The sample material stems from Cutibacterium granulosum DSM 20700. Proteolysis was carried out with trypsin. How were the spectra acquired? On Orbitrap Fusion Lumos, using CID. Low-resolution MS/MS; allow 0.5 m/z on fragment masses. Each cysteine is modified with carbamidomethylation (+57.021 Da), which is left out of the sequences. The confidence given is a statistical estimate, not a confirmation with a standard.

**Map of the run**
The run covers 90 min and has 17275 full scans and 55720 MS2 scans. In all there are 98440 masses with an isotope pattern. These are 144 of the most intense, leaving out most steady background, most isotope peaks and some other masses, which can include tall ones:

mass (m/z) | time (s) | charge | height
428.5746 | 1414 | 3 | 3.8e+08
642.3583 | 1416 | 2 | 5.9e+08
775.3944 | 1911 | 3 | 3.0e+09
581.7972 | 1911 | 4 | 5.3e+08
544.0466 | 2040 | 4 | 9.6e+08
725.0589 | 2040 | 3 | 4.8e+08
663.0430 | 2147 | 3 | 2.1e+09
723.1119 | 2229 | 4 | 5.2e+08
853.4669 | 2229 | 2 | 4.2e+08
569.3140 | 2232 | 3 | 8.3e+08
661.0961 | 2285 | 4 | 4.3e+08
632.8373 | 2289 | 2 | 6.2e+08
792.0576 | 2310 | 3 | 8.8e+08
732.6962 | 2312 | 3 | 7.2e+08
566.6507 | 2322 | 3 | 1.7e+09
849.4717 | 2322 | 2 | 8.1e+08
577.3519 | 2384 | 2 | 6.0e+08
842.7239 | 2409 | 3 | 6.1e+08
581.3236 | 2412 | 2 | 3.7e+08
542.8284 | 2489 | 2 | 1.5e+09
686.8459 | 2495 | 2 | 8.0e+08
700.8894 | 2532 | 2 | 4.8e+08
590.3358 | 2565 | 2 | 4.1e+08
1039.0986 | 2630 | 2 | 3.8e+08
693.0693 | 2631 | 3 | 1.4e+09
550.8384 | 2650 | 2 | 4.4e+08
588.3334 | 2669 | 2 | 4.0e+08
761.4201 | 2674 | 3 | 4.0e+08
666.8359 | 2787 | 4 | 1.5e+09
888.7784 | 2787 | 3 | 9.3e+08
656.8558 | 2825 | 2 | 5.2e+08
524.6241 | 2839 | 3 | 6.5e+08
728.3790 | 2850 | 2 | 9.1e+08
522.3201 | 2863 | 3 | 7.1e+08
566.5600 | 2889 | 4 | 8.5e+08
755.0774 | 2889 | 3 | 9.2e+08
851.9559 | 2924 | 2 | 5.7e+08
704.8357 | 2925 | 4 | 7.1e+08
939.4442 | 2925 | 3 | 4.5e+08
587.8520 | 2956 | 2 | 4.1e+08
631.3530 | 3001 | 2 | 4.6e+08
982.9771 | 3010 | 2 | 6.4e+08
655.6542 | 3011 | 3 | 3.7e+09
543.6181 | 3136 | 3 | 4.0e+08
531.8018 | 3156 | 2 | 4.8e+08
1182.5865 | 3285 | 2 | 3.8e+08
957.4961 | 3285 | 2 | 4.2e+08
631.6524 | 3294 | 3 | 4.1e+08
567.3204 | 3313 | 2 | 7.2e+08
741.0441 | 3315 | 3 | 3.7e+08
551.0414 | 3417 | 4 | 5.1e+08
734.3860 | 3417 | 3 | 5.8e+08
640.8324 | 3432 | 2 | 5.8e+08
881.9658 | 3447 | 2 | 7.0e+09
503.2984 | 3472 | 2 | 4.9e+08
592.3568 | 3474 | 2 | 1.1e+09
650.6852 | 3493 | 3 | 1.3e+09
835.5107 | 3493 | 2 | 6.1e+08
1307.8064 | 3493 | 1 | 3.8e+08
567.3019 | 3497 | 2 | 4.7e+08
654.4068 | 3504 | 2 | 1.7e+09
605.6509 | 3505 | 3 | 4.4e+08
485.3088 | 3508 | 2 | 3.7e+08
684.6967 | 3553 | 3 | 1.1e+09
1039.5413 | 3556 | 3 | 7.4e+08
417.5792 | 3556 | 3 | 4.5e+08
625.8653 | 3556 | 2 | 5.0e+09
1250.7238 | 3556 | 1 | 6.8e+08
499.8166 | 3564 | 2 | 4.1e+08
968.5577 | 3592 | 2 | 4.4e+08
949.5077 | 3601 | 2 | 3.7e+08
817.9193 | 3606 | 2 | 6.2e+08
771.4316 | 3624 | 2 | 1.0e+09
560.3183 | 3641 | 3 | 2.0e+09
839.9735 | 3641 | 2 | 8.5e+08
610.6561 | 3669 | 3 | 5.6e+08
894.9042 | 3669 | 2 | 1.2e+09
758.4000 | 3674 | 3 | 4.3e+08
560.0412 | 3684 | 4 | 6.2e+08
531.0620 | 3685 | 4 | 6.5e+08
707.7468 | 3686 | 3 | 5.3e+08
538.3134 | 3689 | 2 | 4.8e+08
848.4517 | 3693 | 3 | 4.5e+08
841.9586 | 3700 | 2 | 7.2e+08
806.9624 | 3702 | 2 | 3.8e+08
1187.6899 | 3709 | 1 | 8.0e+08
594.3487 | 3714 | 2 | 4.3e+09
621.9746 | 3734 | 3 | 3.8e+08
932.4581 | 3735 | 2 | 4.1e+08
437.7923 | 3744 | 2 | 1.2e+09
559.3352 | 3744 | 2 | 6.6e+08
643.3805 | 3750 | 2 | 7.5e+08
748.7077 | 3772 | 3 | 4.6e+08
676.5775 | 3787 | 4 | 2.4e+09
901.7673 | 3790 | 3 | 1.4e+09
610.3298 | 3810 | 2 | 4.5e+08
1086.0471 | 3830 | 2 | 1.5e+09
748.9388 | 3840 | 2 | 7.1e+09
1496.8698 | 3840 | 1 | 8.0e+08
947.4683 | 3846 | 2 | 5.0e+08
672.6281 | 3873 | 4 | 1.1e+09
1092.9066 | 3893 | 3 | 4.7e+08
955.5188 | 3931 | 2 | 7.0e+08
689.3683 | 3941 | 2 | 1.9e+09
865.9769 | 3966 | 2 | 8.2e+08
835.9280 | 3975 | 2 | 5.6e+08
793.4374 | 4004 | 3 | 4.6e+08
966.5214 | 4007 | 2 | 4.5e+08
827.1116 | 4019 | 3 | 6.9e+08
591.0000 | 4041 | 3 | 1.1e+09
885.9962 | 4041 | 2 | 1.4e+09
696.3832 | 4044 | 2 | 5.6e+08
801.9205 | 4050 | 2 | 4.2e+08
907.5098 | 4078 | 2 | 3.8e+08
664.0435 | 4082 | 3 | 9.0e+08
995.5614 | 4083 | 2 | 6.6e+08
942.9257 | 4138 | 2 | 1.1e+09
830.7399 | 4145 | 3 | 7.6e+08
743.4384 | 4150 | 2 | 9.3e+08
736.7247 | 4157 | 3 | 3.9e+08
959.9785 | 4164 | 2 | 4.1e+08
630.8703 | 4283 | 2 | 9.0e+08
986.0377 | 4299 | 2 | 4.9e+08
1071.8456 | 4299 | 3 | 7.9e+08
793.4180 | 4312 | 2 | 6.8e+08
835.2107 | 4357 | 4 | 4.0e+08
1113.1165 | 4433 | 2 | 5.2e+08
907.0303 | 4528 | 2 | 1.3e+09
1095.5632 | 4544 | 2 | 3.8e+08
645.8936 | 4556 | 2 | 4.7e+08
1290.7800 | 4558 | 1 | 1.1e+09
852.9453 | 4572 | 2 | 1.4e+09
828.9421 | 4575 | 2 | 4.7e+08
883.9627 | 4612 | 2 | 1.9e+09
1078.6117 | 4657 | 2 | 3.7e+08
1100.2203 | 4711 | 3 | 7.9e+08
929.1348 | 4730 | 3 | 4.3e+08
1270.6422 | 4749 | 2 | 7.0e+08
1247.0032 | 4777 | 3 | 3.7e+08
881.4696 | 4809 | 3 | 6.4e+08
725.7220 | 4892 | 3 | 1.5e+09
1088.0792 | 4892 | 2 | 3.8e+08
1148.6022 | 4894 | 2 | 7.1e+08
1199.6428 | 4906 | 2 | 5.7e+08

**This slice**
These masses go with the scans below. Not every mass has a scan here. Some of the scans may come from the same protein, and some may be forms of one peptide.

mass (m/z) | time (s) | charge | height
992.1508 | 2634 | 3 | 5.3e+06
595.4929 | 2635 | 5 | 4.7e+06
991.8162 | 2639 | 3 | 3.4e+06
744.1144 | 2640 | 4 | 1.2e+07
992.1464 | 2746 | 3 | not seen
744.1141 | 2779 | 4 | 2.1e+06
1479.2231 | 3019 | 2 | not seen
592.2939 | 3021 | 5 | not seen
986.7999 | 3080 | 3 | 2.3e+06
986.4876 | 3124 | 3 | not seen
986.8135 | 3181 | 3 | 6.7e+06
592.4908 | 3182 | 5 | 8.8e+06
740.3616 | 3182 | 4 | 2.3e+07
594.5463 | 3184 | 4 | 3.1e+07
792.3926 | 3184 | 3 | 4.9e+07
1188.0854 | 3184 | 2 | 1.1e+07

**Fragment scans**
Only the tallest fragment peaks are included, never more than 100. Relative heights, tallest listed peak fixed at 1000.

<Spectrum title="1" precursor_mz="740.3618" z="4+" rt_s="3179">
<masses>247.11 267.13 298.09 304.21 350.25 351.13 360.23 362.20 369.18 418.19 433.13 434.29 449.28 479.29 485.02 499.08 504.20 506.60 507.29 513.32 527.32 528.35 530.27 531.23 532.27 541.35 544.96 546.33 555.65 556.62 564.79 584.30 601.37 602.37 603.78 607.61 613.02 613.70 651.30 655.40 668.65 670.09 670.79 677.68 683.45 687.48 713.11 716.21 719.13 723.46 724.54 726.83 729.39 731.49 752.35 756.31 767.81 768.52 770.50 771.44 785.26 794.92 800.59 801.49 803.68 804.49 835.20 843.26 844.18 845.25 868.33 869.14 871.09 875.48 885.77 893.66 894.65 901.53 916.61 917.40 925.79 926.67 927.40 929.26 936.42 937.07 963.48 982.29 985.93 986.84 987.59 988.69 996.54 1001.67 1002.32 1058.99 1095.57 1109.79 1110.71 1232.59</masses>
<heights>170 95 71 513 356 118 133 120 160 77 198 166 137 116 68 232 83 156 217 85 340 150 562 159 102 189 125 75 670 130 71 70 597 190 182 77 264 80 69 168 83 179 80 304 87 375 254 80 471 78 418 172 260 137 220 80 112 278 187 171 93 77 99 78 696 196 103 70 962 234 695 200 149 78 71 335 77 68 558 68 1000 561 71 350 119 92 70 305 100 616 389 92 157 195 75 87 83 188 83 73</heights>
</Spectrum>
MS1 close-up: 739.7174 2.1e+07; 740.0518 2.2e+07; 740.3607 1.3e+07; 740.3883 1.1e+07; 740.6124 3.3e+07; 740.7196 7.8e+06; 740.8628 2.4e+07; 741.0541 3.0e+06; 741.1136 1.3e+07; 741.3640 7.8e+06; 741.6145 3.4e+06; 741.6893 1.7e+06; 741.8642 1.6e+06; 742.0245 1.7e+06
Sequence: VLHEKYPELN[Deamidated]EASPFDMIDKAPEER
Confidence in the match: 90%
Annotated peaks: 304.21 (y2) | 433.13 (y3) | 530.27 (y4) | 601.37 (y5) | 729.39 (y6) | 544.96 (y9²⁺) | 724.54 (y12²⁺) | 767.81 (y13²⁺) | 803.68 (y14²⁺) | 868.33 (y15²⁺) | 925.79 (y16²⁺) | 982.29 (y17²⁺) | 350.25 (b3) | 479.29 (b4) | 770.50 (b6) | 996.54 (b8) | 555.65 (b9²⁺) | 613.02 (b10²⁺) | 677.68 (b11²⁺) | 713.11 (b12²⁺) | 756.31 (b13²⁺) | 936.42 (b16²⁺) | 1001.67 (b17²⁺) | 584.30 (y5-NH3) | 351.13 (b3+i) | 531.23 (y4+i) | 602.37 (y5+i)

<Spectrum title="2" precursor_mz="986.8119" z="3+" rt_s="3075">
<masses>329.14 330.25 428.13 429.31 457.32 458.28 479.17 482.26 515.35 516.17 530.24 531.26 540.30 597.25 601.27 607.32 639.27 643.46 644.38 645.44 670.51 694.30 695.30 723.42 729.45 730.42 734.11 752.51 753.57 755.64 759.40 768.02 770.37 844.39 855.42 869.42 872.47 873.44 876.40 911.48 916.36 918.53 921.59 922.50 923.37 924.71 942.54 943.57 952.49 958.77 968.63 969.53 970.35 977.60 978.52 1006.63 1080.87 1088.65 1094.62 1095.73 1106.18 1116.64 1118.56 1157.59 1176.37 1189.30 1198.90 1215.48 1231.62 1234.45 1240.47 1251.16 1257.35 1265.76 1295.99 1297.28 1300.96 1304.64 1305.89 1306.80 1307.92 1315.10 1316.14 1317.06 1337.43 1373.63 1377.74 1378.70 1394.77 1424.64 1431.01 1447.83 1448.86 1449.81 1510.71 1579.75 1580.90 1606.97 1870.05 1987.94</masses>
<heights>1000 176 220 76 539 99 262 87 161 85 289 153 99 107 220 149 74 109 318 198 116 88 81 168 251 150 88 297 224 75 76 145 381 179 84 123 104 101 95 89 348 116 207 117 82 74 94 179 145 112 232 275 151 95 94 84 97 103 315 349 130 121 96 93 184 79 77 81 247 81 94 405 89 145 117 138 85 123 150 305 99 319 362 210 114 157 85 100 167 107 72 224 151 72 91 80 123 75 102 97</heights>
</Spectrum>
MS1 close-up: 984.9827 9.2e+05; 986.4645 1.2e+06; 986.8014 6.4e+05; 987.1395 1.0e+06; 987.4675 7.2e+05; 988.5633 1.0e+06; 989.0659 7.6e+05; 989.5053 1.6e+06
Sequence: VLHEKYPELN[Deamidated]EASPFDMIDKAPEER
Confidence in the match: 45%
Other candidates: VLHEKYPELNEASPFDMIDKAPEER picked at isotope +1, 30%
Annotated peaks, taking the likeliest candidate: 530.24 (y4) | 601.27 (y5) | 729.45 (y6) | 844.39 (y7) | 1088.65 (y9) | 1447.83 (y12) | 768.02 (y13²⁺) | 1094.62 (y19²⁺) | 1240.47 (y21²⁺) | 1373.63 (y23²⁺) | 916.36 (y23³⁺) | 479.17 (b4) | 607.32 (b5) | 770.37 (b6) | 1424.64 (b12) | 1215.48 (b21²⁺) | 869.42 (b15-H2O²⁺) | 730.42 (y6+i) | 1448.86 (y12+i)

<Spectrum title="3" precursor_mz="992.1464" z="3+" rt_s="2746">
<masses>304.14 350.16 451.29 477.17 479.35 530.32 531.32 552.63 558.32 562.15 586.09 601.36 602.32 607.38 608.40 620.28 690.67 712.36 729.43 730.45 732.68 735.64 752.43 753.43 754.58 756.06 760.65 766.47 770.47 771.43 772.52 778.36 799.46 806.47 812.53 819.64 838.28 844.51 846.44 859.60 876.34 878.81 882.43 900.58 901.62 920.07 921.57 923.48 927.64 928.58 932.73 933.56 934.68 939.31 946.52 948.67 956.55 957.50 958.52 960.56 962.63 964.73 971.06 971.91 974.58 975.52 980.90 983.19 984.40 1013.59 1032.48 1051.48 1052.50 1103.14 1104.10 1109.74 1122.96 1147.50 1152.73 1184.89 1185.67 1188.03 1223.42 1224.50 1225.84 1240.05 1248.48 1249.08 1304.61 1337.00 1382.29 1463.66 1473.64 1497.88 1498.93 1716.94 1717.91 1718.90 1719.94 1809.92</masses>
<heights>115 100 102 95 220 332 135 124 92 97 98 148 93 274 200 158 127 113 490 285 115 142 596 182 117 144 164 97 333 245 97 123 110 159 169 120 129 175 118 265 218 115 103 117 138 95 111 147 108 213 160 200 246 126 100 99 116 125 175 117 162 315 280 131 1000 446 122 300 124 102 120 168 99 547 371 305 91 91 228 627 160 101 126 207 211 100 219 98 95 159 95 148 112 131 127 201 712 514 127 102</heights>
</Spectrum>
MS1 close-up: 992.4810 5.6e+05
Compared with scan 1, the neutral mass is about 16.00 Da heavier. Shared peaks include scan 1's b4, b6, y2, y4, y5 and y6. Shifted by that mass, divided by the ion's charge: scan 1's y12²⁺ to 732.68, y16²⁺ to 933.56.
Sequence: VLHEKYPELN[Deamidated]EASPFDM[Oxidation]IDKAPEER
Confidence in the match: 85%
Annotated peaks: 304.14 (y2) | 530.32 (y4) | 601.36 (y5) | 729.43 (y6) | 844.51 (y7) | 957.50 (y8) | 1463.66 (y12) | 732.68 (y12²⁺) | 933.56 (y16²⁺) | 1103.14 (y19²⁺) | 1184.89 (y20²⁺) | 1249.08 (y21²⁺) | 479.35 (b4) | 607.38 (b5) | 770.47 (b6) | 1109.74 (b9) | 878.81 (b15²⁺) | 1223.42 (b21²⁺) | 712.36 (y6-NH3) | 752.43 (b6-H2O) | 451.29 (a4) | 531.32 (y4+i) | 730.45 (y6+i)

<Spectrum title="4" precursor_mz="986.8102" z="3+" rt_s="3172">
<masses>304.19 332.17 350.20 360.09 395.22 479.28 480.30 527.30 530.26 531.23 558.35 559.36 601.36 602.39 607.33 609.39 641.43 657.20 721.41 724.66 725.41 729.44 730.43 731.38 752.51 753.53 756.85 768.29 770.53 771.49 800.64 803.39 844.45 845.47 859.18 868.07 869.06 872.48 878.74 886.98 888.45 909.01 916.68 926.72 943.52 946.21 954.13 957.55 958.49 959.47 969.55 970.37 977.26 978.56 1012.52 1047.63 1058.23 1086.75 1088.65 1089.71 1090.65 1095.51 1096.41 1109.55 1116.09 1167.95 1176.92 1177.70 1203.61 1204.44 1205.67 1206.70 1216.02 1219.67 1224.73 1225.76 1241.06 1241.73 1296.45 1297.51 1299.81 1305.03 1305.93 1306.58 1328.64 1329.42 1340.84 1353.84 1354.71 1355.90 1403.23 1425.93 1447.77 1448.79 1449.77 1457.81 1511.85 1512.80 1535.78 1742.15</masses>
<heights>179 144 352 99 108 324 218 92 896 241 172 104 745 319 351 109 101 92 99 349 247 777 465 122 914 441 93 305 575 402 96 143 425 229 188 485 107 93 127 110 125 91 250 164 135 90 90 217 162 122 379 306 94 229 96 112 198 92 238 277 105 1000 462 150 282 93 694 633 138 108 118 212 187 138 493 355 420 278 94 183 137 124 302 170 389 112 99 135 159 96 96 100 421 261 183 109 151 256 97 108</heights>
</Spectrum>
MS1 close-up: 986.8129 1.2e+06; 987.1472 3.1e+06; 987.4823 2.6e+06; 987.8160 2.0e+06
Same neutral mass as scan 1, in a different charge state and at about the same time. Shared peaks include that scan's y2, y4, y5, y6, y12²⁺, y13²⁺, y14²⁺ and y15²⁺.
Sequence: VLHEKYPELN[Deamidated]EASPFDMIDKAPEER
Confidence in the match: 98%
Annotated peaks: 304.19 (y2) | 530.26 (y4) | 601.36 (y5) | 729.44 (y6) | 844.45 (y7) | 957.55 (y8) | 1088.65 (y9) | 1203.61 (y10) | 1447.77 (y12) | 724.66 (y12²⁺) | 768.29 (y13²⁺) | 803.39 (y14²⁺) | 868.07 (y15²⁺) | 1176.92 (y20²⁺) | 1241.06 (y21²⁺) | 1305.03 (y22²⁺) | 954.13 (y24³⁺) | 350.20 (b3) | 479.28 (b4) | 607.33 (b5) | 770.53 (b6) | 1109.55 (b9) | 1224.73 (b10) | 1353.84 (b11) | 1511.85 (b13) | 878.74 (b15²⁺) | 1058.23 (b18²⁺) | 978.56 (b8-H2O) | 531.23 (y4+i) | 602.39 (y5+i) | 730.43 (y6+i) | 845.47 (y7+i) | 958.49 (y8+i) | 1204.44 (y10+i) | 1225.76 (b10+i) | 1448.79 (y12+i)

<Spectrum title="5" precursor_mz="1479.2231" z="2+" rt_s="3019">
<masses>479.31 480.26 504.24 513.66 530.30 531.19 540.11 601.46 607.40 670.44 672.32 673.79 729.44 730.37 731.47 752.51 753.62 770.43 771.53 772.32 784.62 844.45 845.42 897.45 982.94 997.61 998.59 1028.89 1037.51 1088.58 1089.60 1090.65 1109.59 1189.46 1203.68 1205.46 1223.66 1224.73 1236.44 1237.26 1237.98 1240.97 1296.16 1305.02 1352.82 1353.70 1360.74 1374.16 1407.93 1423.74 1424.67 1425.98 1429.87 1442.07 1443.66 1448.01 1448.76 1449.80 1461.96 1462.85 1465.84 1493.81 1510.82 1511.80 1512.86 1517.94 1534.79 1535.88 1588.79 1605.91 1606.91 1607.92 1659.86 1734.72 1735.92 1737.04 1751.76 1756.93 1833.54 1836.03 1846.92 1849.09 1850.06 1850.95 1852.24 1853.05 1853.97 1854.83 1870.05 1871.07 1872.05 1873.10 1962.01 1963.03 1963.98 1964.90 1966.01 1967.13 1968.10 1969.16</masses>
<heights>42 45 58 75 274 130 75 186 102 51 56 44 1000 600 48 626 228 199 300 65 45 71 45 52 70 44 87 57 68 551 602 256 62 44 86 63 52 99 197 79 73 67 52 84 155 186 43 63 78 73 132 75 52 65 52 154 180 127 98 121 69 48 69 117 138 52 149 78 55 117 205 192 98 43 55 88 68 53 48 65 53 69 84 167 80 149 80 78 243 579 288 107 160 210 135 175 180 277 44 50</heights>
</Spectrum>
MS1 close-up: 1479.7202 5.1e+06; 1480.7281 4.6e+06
Relative to scan 4, the neutral mass is about 0.98 Da lighter. The peaks in common include that scan's b9, y4, y5, y6, y7, y9, y10 and y22²⁺.
Sequence: VLHEKYPELNEASPFDMIDKAPEER
Confidence in the match: 99%
Annotated peaks: 530.30 (y4) | 601.46 (y5) | 729.44 (y6) | 844.45 (y7) | 1088.58 (y9) | 1203.68 (y10) | 1534.79 (y13) | 1605.91 (y14) | 1962.01 (y17) | 1305.02 (y22²⁺) | 479.31 (b4) | 607.40 (b5) | 770.43 (b6) | 1109.59 (b9) | 1223.66 (b10) | 1352.82 (b11) | 1423.74 (b12) | 1510.82 (b13) | 1870.05 (b16) | 1588.79 (y14-NH3) | 752.51 (b6-H2O) | 1493.81 (b13-NH3) | 531.19 (y4+i) | 730.37 (y6+i) | 753.62 (b6-H2O+i) | 845.42 (y7+i) | 1535.88 (y13+i) | 1963.03 (y17+i)

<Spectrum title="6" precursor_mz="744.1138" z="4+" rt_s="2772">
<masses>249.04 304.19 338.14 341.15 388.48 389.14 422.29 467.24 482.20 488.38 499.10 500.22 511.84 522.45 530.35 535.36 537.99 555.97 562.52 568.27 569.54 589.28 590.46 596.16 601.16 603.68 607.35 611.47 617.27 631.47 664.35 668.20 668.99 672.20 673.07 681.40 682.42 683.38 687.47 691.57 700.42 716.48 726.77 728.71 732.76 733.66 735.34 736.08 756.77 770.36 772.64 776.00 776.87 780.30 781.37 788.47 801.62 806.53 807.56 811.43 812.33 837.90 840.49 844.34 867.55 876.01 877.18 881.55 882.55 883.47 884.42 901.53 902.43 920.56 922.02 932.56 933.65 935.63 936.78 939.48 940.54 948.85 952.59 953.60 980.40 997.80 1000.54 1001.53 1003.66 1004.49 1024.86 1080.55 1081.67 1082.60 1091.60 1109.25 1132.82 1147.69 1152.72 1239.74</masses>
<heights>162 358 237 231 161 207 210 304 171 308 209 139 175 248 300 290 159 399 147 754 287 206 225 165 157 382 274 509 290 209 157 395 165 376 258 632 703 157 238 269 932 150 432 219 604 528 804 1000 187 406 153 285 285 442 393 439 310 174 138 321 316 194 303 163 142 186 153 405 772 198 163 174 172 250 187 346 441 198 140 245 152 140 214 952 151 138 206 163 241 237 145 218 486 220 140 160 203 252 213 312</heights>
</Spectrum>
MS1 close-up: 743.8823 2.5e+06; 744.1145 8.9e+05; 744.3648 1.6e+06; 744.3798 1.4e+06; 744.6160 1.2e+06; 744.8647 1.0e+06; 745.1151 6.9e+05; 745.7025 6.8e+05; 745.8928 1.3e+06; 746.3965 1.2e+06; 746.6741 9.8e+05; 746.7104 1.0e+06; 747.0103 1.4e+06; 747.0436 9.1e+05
Against scan 3, the neutral mass is about 0.99 Da lighter. Shared peaks include that scan's b5, b6, y2, y4, y5, y7 and y12²⁺.
Sequence: VLHEKYPELNEASPFDM[Oxidation]IDKAPEER
Confidence in the match: 99%
Annotated peaks: 304.19 (y2) | 530.35 (y4) | 601.16 (y5) | 844.34 (y7) | 732.76 (y12²⁺) | 776.00 (y13²⁺) | 811.43 (y14²⁺) | 876.01 (y15²⁺) | 607.35 (b5) | 770.36 (b6) | 867.55 (b7) | 935.63 (b16²⁺) | 939.48 (y8-H2O) | 589.28 (b5-H2O) | 1091.60 (b9-H2O) | 940.54 (y8-H2O+i)

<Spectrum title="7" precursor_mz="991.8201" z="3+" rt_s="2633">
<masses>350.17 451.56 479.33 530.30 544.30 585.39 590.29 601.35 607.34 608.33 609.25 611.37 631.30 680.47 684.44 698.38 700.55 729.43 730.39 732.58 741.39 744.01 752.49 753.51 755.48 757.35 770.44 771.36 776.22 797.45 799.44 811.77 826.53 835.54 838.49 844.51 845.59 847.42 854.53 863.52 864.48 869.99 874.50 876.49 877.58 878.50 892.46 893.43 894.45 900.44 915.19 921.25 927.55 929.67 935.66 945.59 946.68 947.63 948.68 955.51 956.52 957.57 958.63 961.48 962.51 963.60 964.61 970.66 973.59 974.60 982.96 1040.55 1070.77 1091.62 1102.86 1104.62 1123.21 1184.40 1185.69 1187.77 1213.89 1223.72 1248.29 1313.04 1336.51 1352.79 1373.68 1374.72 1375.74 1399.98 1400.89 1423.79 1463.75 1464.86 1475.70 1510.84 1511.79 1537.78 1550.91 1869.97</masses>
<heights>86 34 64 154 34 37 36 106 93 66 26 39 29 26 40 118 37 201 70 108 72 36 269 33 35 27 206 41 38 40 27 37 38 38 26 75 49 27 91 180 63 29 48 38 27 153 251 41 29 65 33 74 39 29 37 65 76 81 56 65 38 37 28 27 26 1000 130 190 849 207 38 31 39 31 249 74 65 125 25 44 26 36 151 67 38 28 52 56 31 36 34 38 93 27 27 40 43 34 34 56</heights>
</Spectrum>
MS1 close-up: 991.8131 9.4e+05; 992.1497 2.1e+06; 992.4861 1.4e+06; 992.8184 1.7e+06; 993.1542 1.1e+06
The same neutral mass as scan 6, in a different charge state, but 2 min earlier. The peaks in common include scan 6's b5, b6, b16²⁺, y4, y5, y7 and y12²⁺.
Sequence: VLHEKYPELNEASPFDM[Oxidation]IDKAPEER
Confidence in the match: 99%
Annotated peaks: 530.30 (y4) | 601.35 (y5) | 729.43 (y6) | 844.51 (y7) | 1104.62 (y9) | 1463.75 (y12) | 732.58 (y12²⁺) | 1102.86 (y19²⁺) | 1184.40 (y20²⁺) | 1248.29 (y21²⁺) | 350.17 (b3) | 479.33 (b4) | 607.34 (b5) | 770.44 (b6) | 1223.72 (b10) | 1352.79 (b11) | 1423.79 (b12) | 1510.84 (b13) | 1869.97 (b16) | 935.66 (b16²⁺) | 1123.21 (b19²⁺) | 752.49 (b6-H2O) | 1091.62 (b9-H2O) | 730.39 (y6+i) | 771.36 (b6+i) | 845.59 (y7+i) | 1464.86 (y12+i) | 1511.79 (b13+i)

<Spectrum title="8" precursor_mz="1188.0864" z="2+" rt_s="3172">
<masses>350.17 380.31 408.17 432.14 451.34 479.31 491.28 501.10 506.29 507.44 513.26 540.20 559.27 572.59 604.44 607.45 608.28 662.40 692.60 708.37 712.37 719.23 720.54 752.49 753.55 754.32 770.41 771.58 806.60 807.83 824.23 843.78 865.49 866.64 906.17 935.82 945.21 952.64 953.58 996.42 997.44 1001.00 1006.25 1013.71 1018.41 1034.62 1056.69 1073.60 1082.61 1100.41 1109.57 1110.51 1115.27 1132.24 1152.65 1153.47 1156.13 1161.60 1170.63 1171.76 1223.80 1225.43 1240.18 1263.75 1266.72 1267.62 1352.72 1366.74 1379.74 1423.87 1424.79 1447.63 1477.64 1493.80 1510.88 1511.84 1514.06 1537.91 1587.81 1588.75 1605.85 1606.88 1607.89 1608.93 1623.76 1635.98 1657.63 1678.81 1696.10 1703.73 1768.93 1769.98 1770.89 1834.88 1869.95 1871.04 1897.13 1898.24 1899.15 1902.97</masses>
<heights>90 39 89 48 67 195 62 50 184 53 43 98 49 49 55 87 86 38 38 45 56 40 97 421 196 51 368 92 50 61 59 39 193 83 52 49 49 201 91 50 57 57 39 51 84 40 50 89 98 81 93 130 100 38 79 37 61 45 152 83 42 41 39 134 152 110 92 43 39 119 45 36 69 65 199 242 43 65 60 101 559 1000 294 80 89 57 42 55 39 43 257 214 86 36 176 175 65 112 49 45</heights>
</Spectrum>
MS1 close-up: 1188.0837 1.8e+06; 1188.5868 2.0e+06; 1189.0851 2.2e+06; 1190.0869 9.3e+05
Compared with scan 5, the neutral mass is about 582.27 Da lighter. The peaks in common include scan 5's b5, b6, b9, b10, b11, b12, b13 and b16. Moved by the same mass, divided by the ion's charge: that scan's y9 to 506.29 (y4 here), y13 to 952.64 (y8 here), y17 to 1379.74 (y12 here), y22²⁺ to 1013.71 (y17²⁺ here).
Sequence: VLHEKYPELNEASPFDMIDK
Confidence in the match: 99%
Annotated peaks: 506.29 (y4) | 865.49 (y7) | 952.64 (y8) | 1152.65 (y10) | 1266.72 (y11) | 1379.74 (y12) | 1605.85 (y14) | 1768.93 (y15) | 1897.13 (y16) | 1013.71 (y17²⁺) | 350.17 (b3) | 479.31 (b4) | 607.45 (b5) | 770.41 (b6) | 1109.57 (b9) | 1223.80 (b10) | 1352.72 (b11) | 1423.87 (b12) | 1510.88 (b13) | 1869.95 (b16) | 1115.27 (b19²⁺) | 604.44 (y5-NH3) | 1587.81 (y14-H2O) | 1588.75 (y14-NH3) | 752.49 (b6-H2O) | 1493.80 (b13-NH3) | 451.34 (a4) | 507.44 (y4+i) | 771.58 (b6+i) | 866.64 (y7+i) | 953.58 (y8+i) | 1153.47 (y10+i) | 1267.62 (y11+i) | 1424.79 (b12+i) | 1769.98 (y15+i) | 1871.04 (b16+i)

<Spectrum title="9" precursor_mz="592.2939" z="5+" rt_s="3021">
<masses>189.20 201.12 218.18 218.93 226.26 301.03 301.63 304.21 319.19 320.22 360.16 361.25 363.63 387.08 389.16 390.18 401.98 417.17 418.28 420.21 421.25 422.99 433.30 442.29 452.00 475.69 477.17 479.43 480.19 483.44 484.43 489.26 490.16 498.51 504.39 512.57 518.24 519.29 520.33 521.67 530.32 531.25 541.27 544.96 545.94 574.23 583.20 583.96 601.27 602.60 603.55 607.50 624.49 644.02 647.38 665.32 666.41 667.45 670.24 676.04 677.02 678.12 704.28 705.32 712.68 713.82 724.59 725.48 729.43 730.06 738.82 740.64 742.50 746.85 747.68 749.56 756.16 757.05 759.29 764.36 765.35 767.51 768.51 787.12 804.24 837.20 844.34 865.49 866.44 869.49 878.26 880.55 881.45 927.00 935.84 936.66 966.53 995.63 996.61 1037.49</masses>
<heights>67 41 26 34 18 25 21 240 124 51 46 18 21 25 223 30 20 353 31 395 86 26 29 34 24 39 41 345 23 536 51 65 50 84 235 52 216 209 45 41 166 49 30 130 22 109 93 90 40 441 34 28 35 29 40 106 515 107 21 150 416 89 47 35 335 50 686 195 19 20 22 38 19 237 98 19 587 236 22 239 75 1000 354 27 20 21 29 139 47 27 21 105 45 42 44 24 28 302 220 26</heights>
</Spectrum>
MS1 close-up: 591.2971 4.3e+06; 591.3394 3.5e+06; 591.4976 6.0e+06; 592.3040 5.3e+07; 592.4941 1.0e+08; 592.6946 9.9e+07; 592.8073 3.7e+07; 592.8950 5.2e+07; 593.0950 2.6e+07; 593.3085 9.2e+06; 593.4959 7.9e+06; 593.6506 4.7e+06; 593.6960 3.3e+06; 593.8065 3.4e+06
Same neutral mass as scan 5, in a different charge state and at about the same time. The peaks in common include that scan's b5, y4, y5, y6 and y7.
Sequence: VLHEKYPELNEASPFDMIDKAPEER
Confidence in the match: 99%
Annotated peaks: 304.21 (y2) | 433.30 (y3) | 530.32 (y4) | 601.27 (y5) | 729.43 (y6) | 844.34 (y7) | 544.96 (y9²⁺) | 602.60 (y10²⁺) | 676.04 (y11²⁺) | 724.59 (y12²⁺) | 483.44 (y12³⁺) | 607.50 (b5) | 677.02 (b11²⁺) | 712.68 (b12²⁺) | 756.16 (b13²⁺) | 504.39 (b13³⁺) | 746.85 (b13-H2O²⁺) | 479.43 (b4 or y8²⁺) | 531.25 (y4+i)

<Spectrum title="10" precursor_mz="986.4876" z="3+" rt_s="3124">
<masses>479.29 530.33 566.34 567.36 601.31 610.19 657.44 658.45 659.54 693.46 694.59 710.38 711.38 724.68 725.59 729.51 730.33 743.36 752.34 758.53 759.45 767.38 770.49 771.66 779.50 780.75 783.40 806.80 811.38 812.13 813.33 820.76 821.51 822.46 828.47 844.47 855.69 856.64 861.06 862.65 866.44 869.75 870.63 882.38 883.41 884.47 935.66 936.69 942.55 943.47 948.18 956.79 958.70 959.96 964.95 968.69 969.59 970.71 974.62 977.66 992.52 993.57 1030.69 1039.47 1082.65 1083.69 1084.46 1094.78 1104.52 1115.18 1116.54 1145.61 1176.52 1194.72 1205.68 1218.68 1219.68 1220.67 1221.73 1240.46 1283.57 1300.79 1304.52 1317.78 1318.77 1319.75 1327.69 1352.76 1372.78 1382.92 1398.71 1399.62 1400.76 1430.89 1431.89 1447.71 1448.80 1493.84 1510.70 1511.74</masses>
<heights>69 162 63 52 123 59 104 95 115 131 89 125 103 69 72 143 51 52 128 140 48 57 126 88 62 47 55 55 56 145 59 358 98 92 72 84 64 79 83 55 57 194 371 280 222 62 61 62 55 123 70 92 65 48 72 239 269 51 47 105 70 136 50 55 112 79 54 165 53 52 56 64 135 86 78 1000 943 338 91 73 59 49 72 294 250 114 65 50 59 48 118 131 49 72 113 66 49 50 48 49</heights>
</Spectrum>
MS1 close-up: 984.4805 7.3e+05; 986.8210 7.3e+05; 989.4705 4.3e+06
The same neutral mass as scan 9, at another charge, but 2 min later. The peaks in common include scan 9's y4, y5, y6 and y7.
Sequence: VLHEKYPELNEASPFDMIDKAPEER
Confidence in the match: 99%
Annotated peaks: 530.33 (y4) | 601.31 (y5) | 729.51 (y6) | 844.47 (y7) | 1447.71 (y12) | 1094.78 (y19²⁺) | 1176.52 (y20²⁺) | 770.49 (b6) | 1352.76 (b11) | 1510.70 (b13) | 935.66 (b16²⁺) | 1115.18 (b19²⁺) | 1327.69 (b23²⁺) | 730.33 (y6+i) | 1448.80 (y12+i) | 1511.74 (b13+i)

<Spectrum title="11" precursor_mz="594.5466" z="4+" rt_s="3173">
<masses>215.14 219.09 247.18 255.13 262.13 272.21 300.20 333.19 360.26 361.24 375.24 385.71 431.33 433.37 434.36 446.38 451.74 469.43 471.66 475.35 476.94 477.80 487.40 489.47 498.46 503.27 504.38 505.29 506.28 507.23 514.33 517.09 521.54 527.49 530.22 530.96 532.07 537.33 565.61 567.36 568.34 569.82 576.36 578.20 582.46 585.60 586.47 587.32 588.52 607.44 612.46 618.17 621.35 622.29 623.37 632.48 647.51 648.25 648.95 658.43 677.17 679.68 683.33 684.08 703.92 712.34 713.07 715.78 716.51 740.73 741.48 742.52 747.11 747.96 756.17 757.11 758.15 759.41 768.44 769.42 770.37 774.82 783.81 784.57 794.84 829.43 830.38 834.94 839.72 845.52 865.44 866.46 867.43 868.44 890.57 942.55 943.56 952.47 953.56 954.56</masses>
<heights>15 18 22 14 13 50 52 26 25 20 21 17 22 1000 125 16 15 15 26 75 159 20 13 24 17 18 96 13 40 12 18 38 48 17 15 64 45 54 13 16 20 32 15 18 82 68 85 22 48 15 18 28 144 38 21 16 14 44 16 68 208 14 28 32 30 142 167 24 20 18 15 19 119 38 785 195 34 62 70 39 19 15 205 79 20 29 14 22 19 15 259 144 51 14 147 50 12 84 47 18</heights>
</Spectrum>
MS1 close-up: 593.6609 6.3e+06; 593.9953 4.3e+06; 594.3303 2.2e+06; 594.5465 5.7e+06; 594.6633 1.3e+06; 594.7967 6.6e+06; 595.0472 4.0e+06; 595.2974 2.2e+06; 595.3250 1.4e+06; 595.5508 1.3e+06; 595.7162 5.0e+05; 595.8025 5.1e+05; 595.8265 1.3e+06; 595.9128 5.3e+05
Same neutral mass as scan 8, at another charge and at about the same time. Recurring here: that scan's y4, y7 and y8.
Sequence: VLHEKYPELNEASPFDMIDK
Confidence in the match: 99%
Annotated peaks: 375.24 (y3) | 506.28 (y4) | 621.35 (y5) | 768.44 (y6) | 865.44 (y7) | 433.37 (y7²⁺) | 952.47 (y8) | 476.94 (y8²⁺) | 677.17 (b11²⁺) | 712.34 (b12²⁺) | 756.17 (b13²⁺) | 504.38 (b13³⁺) | 747.11 (b13-H2O²⁺) | 507.23 (y4+i) | 622.29 (y5+i) | 769.42 (y6+i) | 866.46 (y7+i) | 953.56 (y8+i)

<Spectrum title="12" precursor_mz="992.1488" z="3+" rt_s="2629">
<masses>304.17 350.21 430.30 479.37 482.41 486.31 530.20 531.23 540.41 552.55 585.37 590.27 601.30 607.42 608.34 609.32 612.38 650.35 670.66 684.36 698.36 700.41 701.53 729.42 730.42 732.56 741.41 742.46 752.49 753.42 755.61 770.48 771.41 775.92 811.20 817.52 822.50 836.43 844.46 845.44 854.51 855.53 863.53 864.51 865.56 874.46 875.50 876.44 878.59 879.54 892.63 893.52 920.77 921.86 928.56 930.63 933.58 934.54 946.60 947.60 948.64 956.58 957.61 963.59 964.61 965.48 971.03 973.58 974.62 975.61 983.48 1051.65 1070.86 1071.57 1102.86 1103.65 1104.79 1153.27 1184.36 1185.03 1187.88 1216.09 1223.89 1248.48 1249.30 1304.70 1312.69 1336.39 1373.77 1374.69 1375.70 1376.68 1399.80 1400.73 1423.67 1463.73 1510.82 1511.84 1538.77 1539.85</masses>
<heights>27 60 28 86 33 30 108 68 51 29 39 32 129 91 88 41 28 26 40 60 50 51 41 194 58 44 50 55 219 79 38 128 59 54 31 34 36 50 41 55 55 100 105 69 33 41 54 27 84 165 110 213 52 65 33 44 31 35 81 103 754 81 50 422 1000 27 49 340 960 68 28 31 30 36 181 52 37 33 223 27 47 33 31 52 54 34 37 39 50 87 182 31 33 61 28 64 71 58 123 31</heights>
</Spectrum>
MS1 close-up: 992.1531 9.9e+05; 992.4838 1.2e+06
Sequence: VLHEKYPELN[Deamidated]EASPFDM[Oxidation]IDKAPEER
Confidence in the match: 45%
Other candidates: VLHEKYPELNEASPFDM[Oxidation]IDKAPEER picked at isotope +1, 40%
Annotated peaks, taking the likeliest candidate: 304.17 (y2) | 530.20 (y4) | 601.30 (y5) | 729.42 (y6) | 844.46 (y7) | 1463.73 (y12) | 732.56 (y12²⁺) | 775.92 (y13²⁺) | 933.58 (y16²⁺) | 1102.86 (y19²⁺) | 1184.36 (y20²⁺) | 350.21 (b3) | 607.42 (b5) | 770.48 (b6) | 878.59 (b15²⁺) | 1400.73 (b24²⁺) | 752.49 (b6-H2O) | 479.37 (b4 or y8²⁺) | 730.42 (y6+i) | 771.41 (b6+i)

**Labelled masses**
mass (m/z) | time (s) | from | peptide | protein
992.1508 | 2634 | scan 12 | VLHEKYPELN[Deamidated]EASPFDM[Oxidation]IDKAPEER (uncertain) | tuf
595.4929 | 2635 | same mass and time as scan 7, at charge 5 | VLHEKYPELNEASPFDM[Oxidation]IDKAPEER | tuf
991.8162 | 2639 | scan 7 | VLHEKYPELNEASPFDM[Oxidation]IDKAPEER | tuf
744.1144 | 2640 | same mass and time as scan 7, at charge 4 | VLHEKYPELNEASPFDM[Oxidation]IDKAPEER | tuf
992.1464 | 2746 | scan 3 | VLHEKYPELN[Deamidated]EASPFDM[Oxidation]IDKAPEER | tuf
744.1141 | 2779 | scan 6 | VLHEKYPELNEASPFDM[Oxidation]IDKAPEER | tuf
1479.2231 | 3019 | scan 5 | VLHEKYPELNEASPFDMIDKAPEER | tuf
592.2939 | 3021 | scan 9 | VLHEKYPELNEASPFDMIDKAPEER | tuf
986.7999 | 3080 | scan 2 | VLHEKYPELN[Deamidated]EASPFDMIDKAPEER (only a guess) | tuf, if the peptide is right
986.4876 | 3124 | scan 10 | VLHEKYPELNEASPFDMIDKAPEER | tuf
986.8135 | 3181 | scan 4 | VLHEKYPELN[Deamidated]EASPFDMIDKAPEER | tuf
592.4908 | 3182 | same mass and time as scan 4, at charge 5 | VLHEKYPELN[Deamidated]EASPFDMIDKAPEER | tuf
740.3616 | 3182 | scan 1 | VLHEKYPELN[Deamidated]EASPFDMIDKAPEER | tuf
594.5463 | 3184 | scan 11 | VLHEKYPELNEASPFDMIDK | tuf
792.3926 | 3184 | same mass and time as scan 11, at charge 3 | VLHEKYPELNEASPFDMIDK | tuf
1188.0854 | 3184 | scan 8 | VLHEKYPELNEASPFDMIDK | tuf

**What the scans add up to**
- Scans 1, 3, 4, 5, 6, 7, 8, 9, 10, 11 and 12: 2 peptides of Elongation factor Tu (tuf, A0A9X5LVN5). These scans cover residues 35-59 of its 397 residues. Scan 2 may belong here too.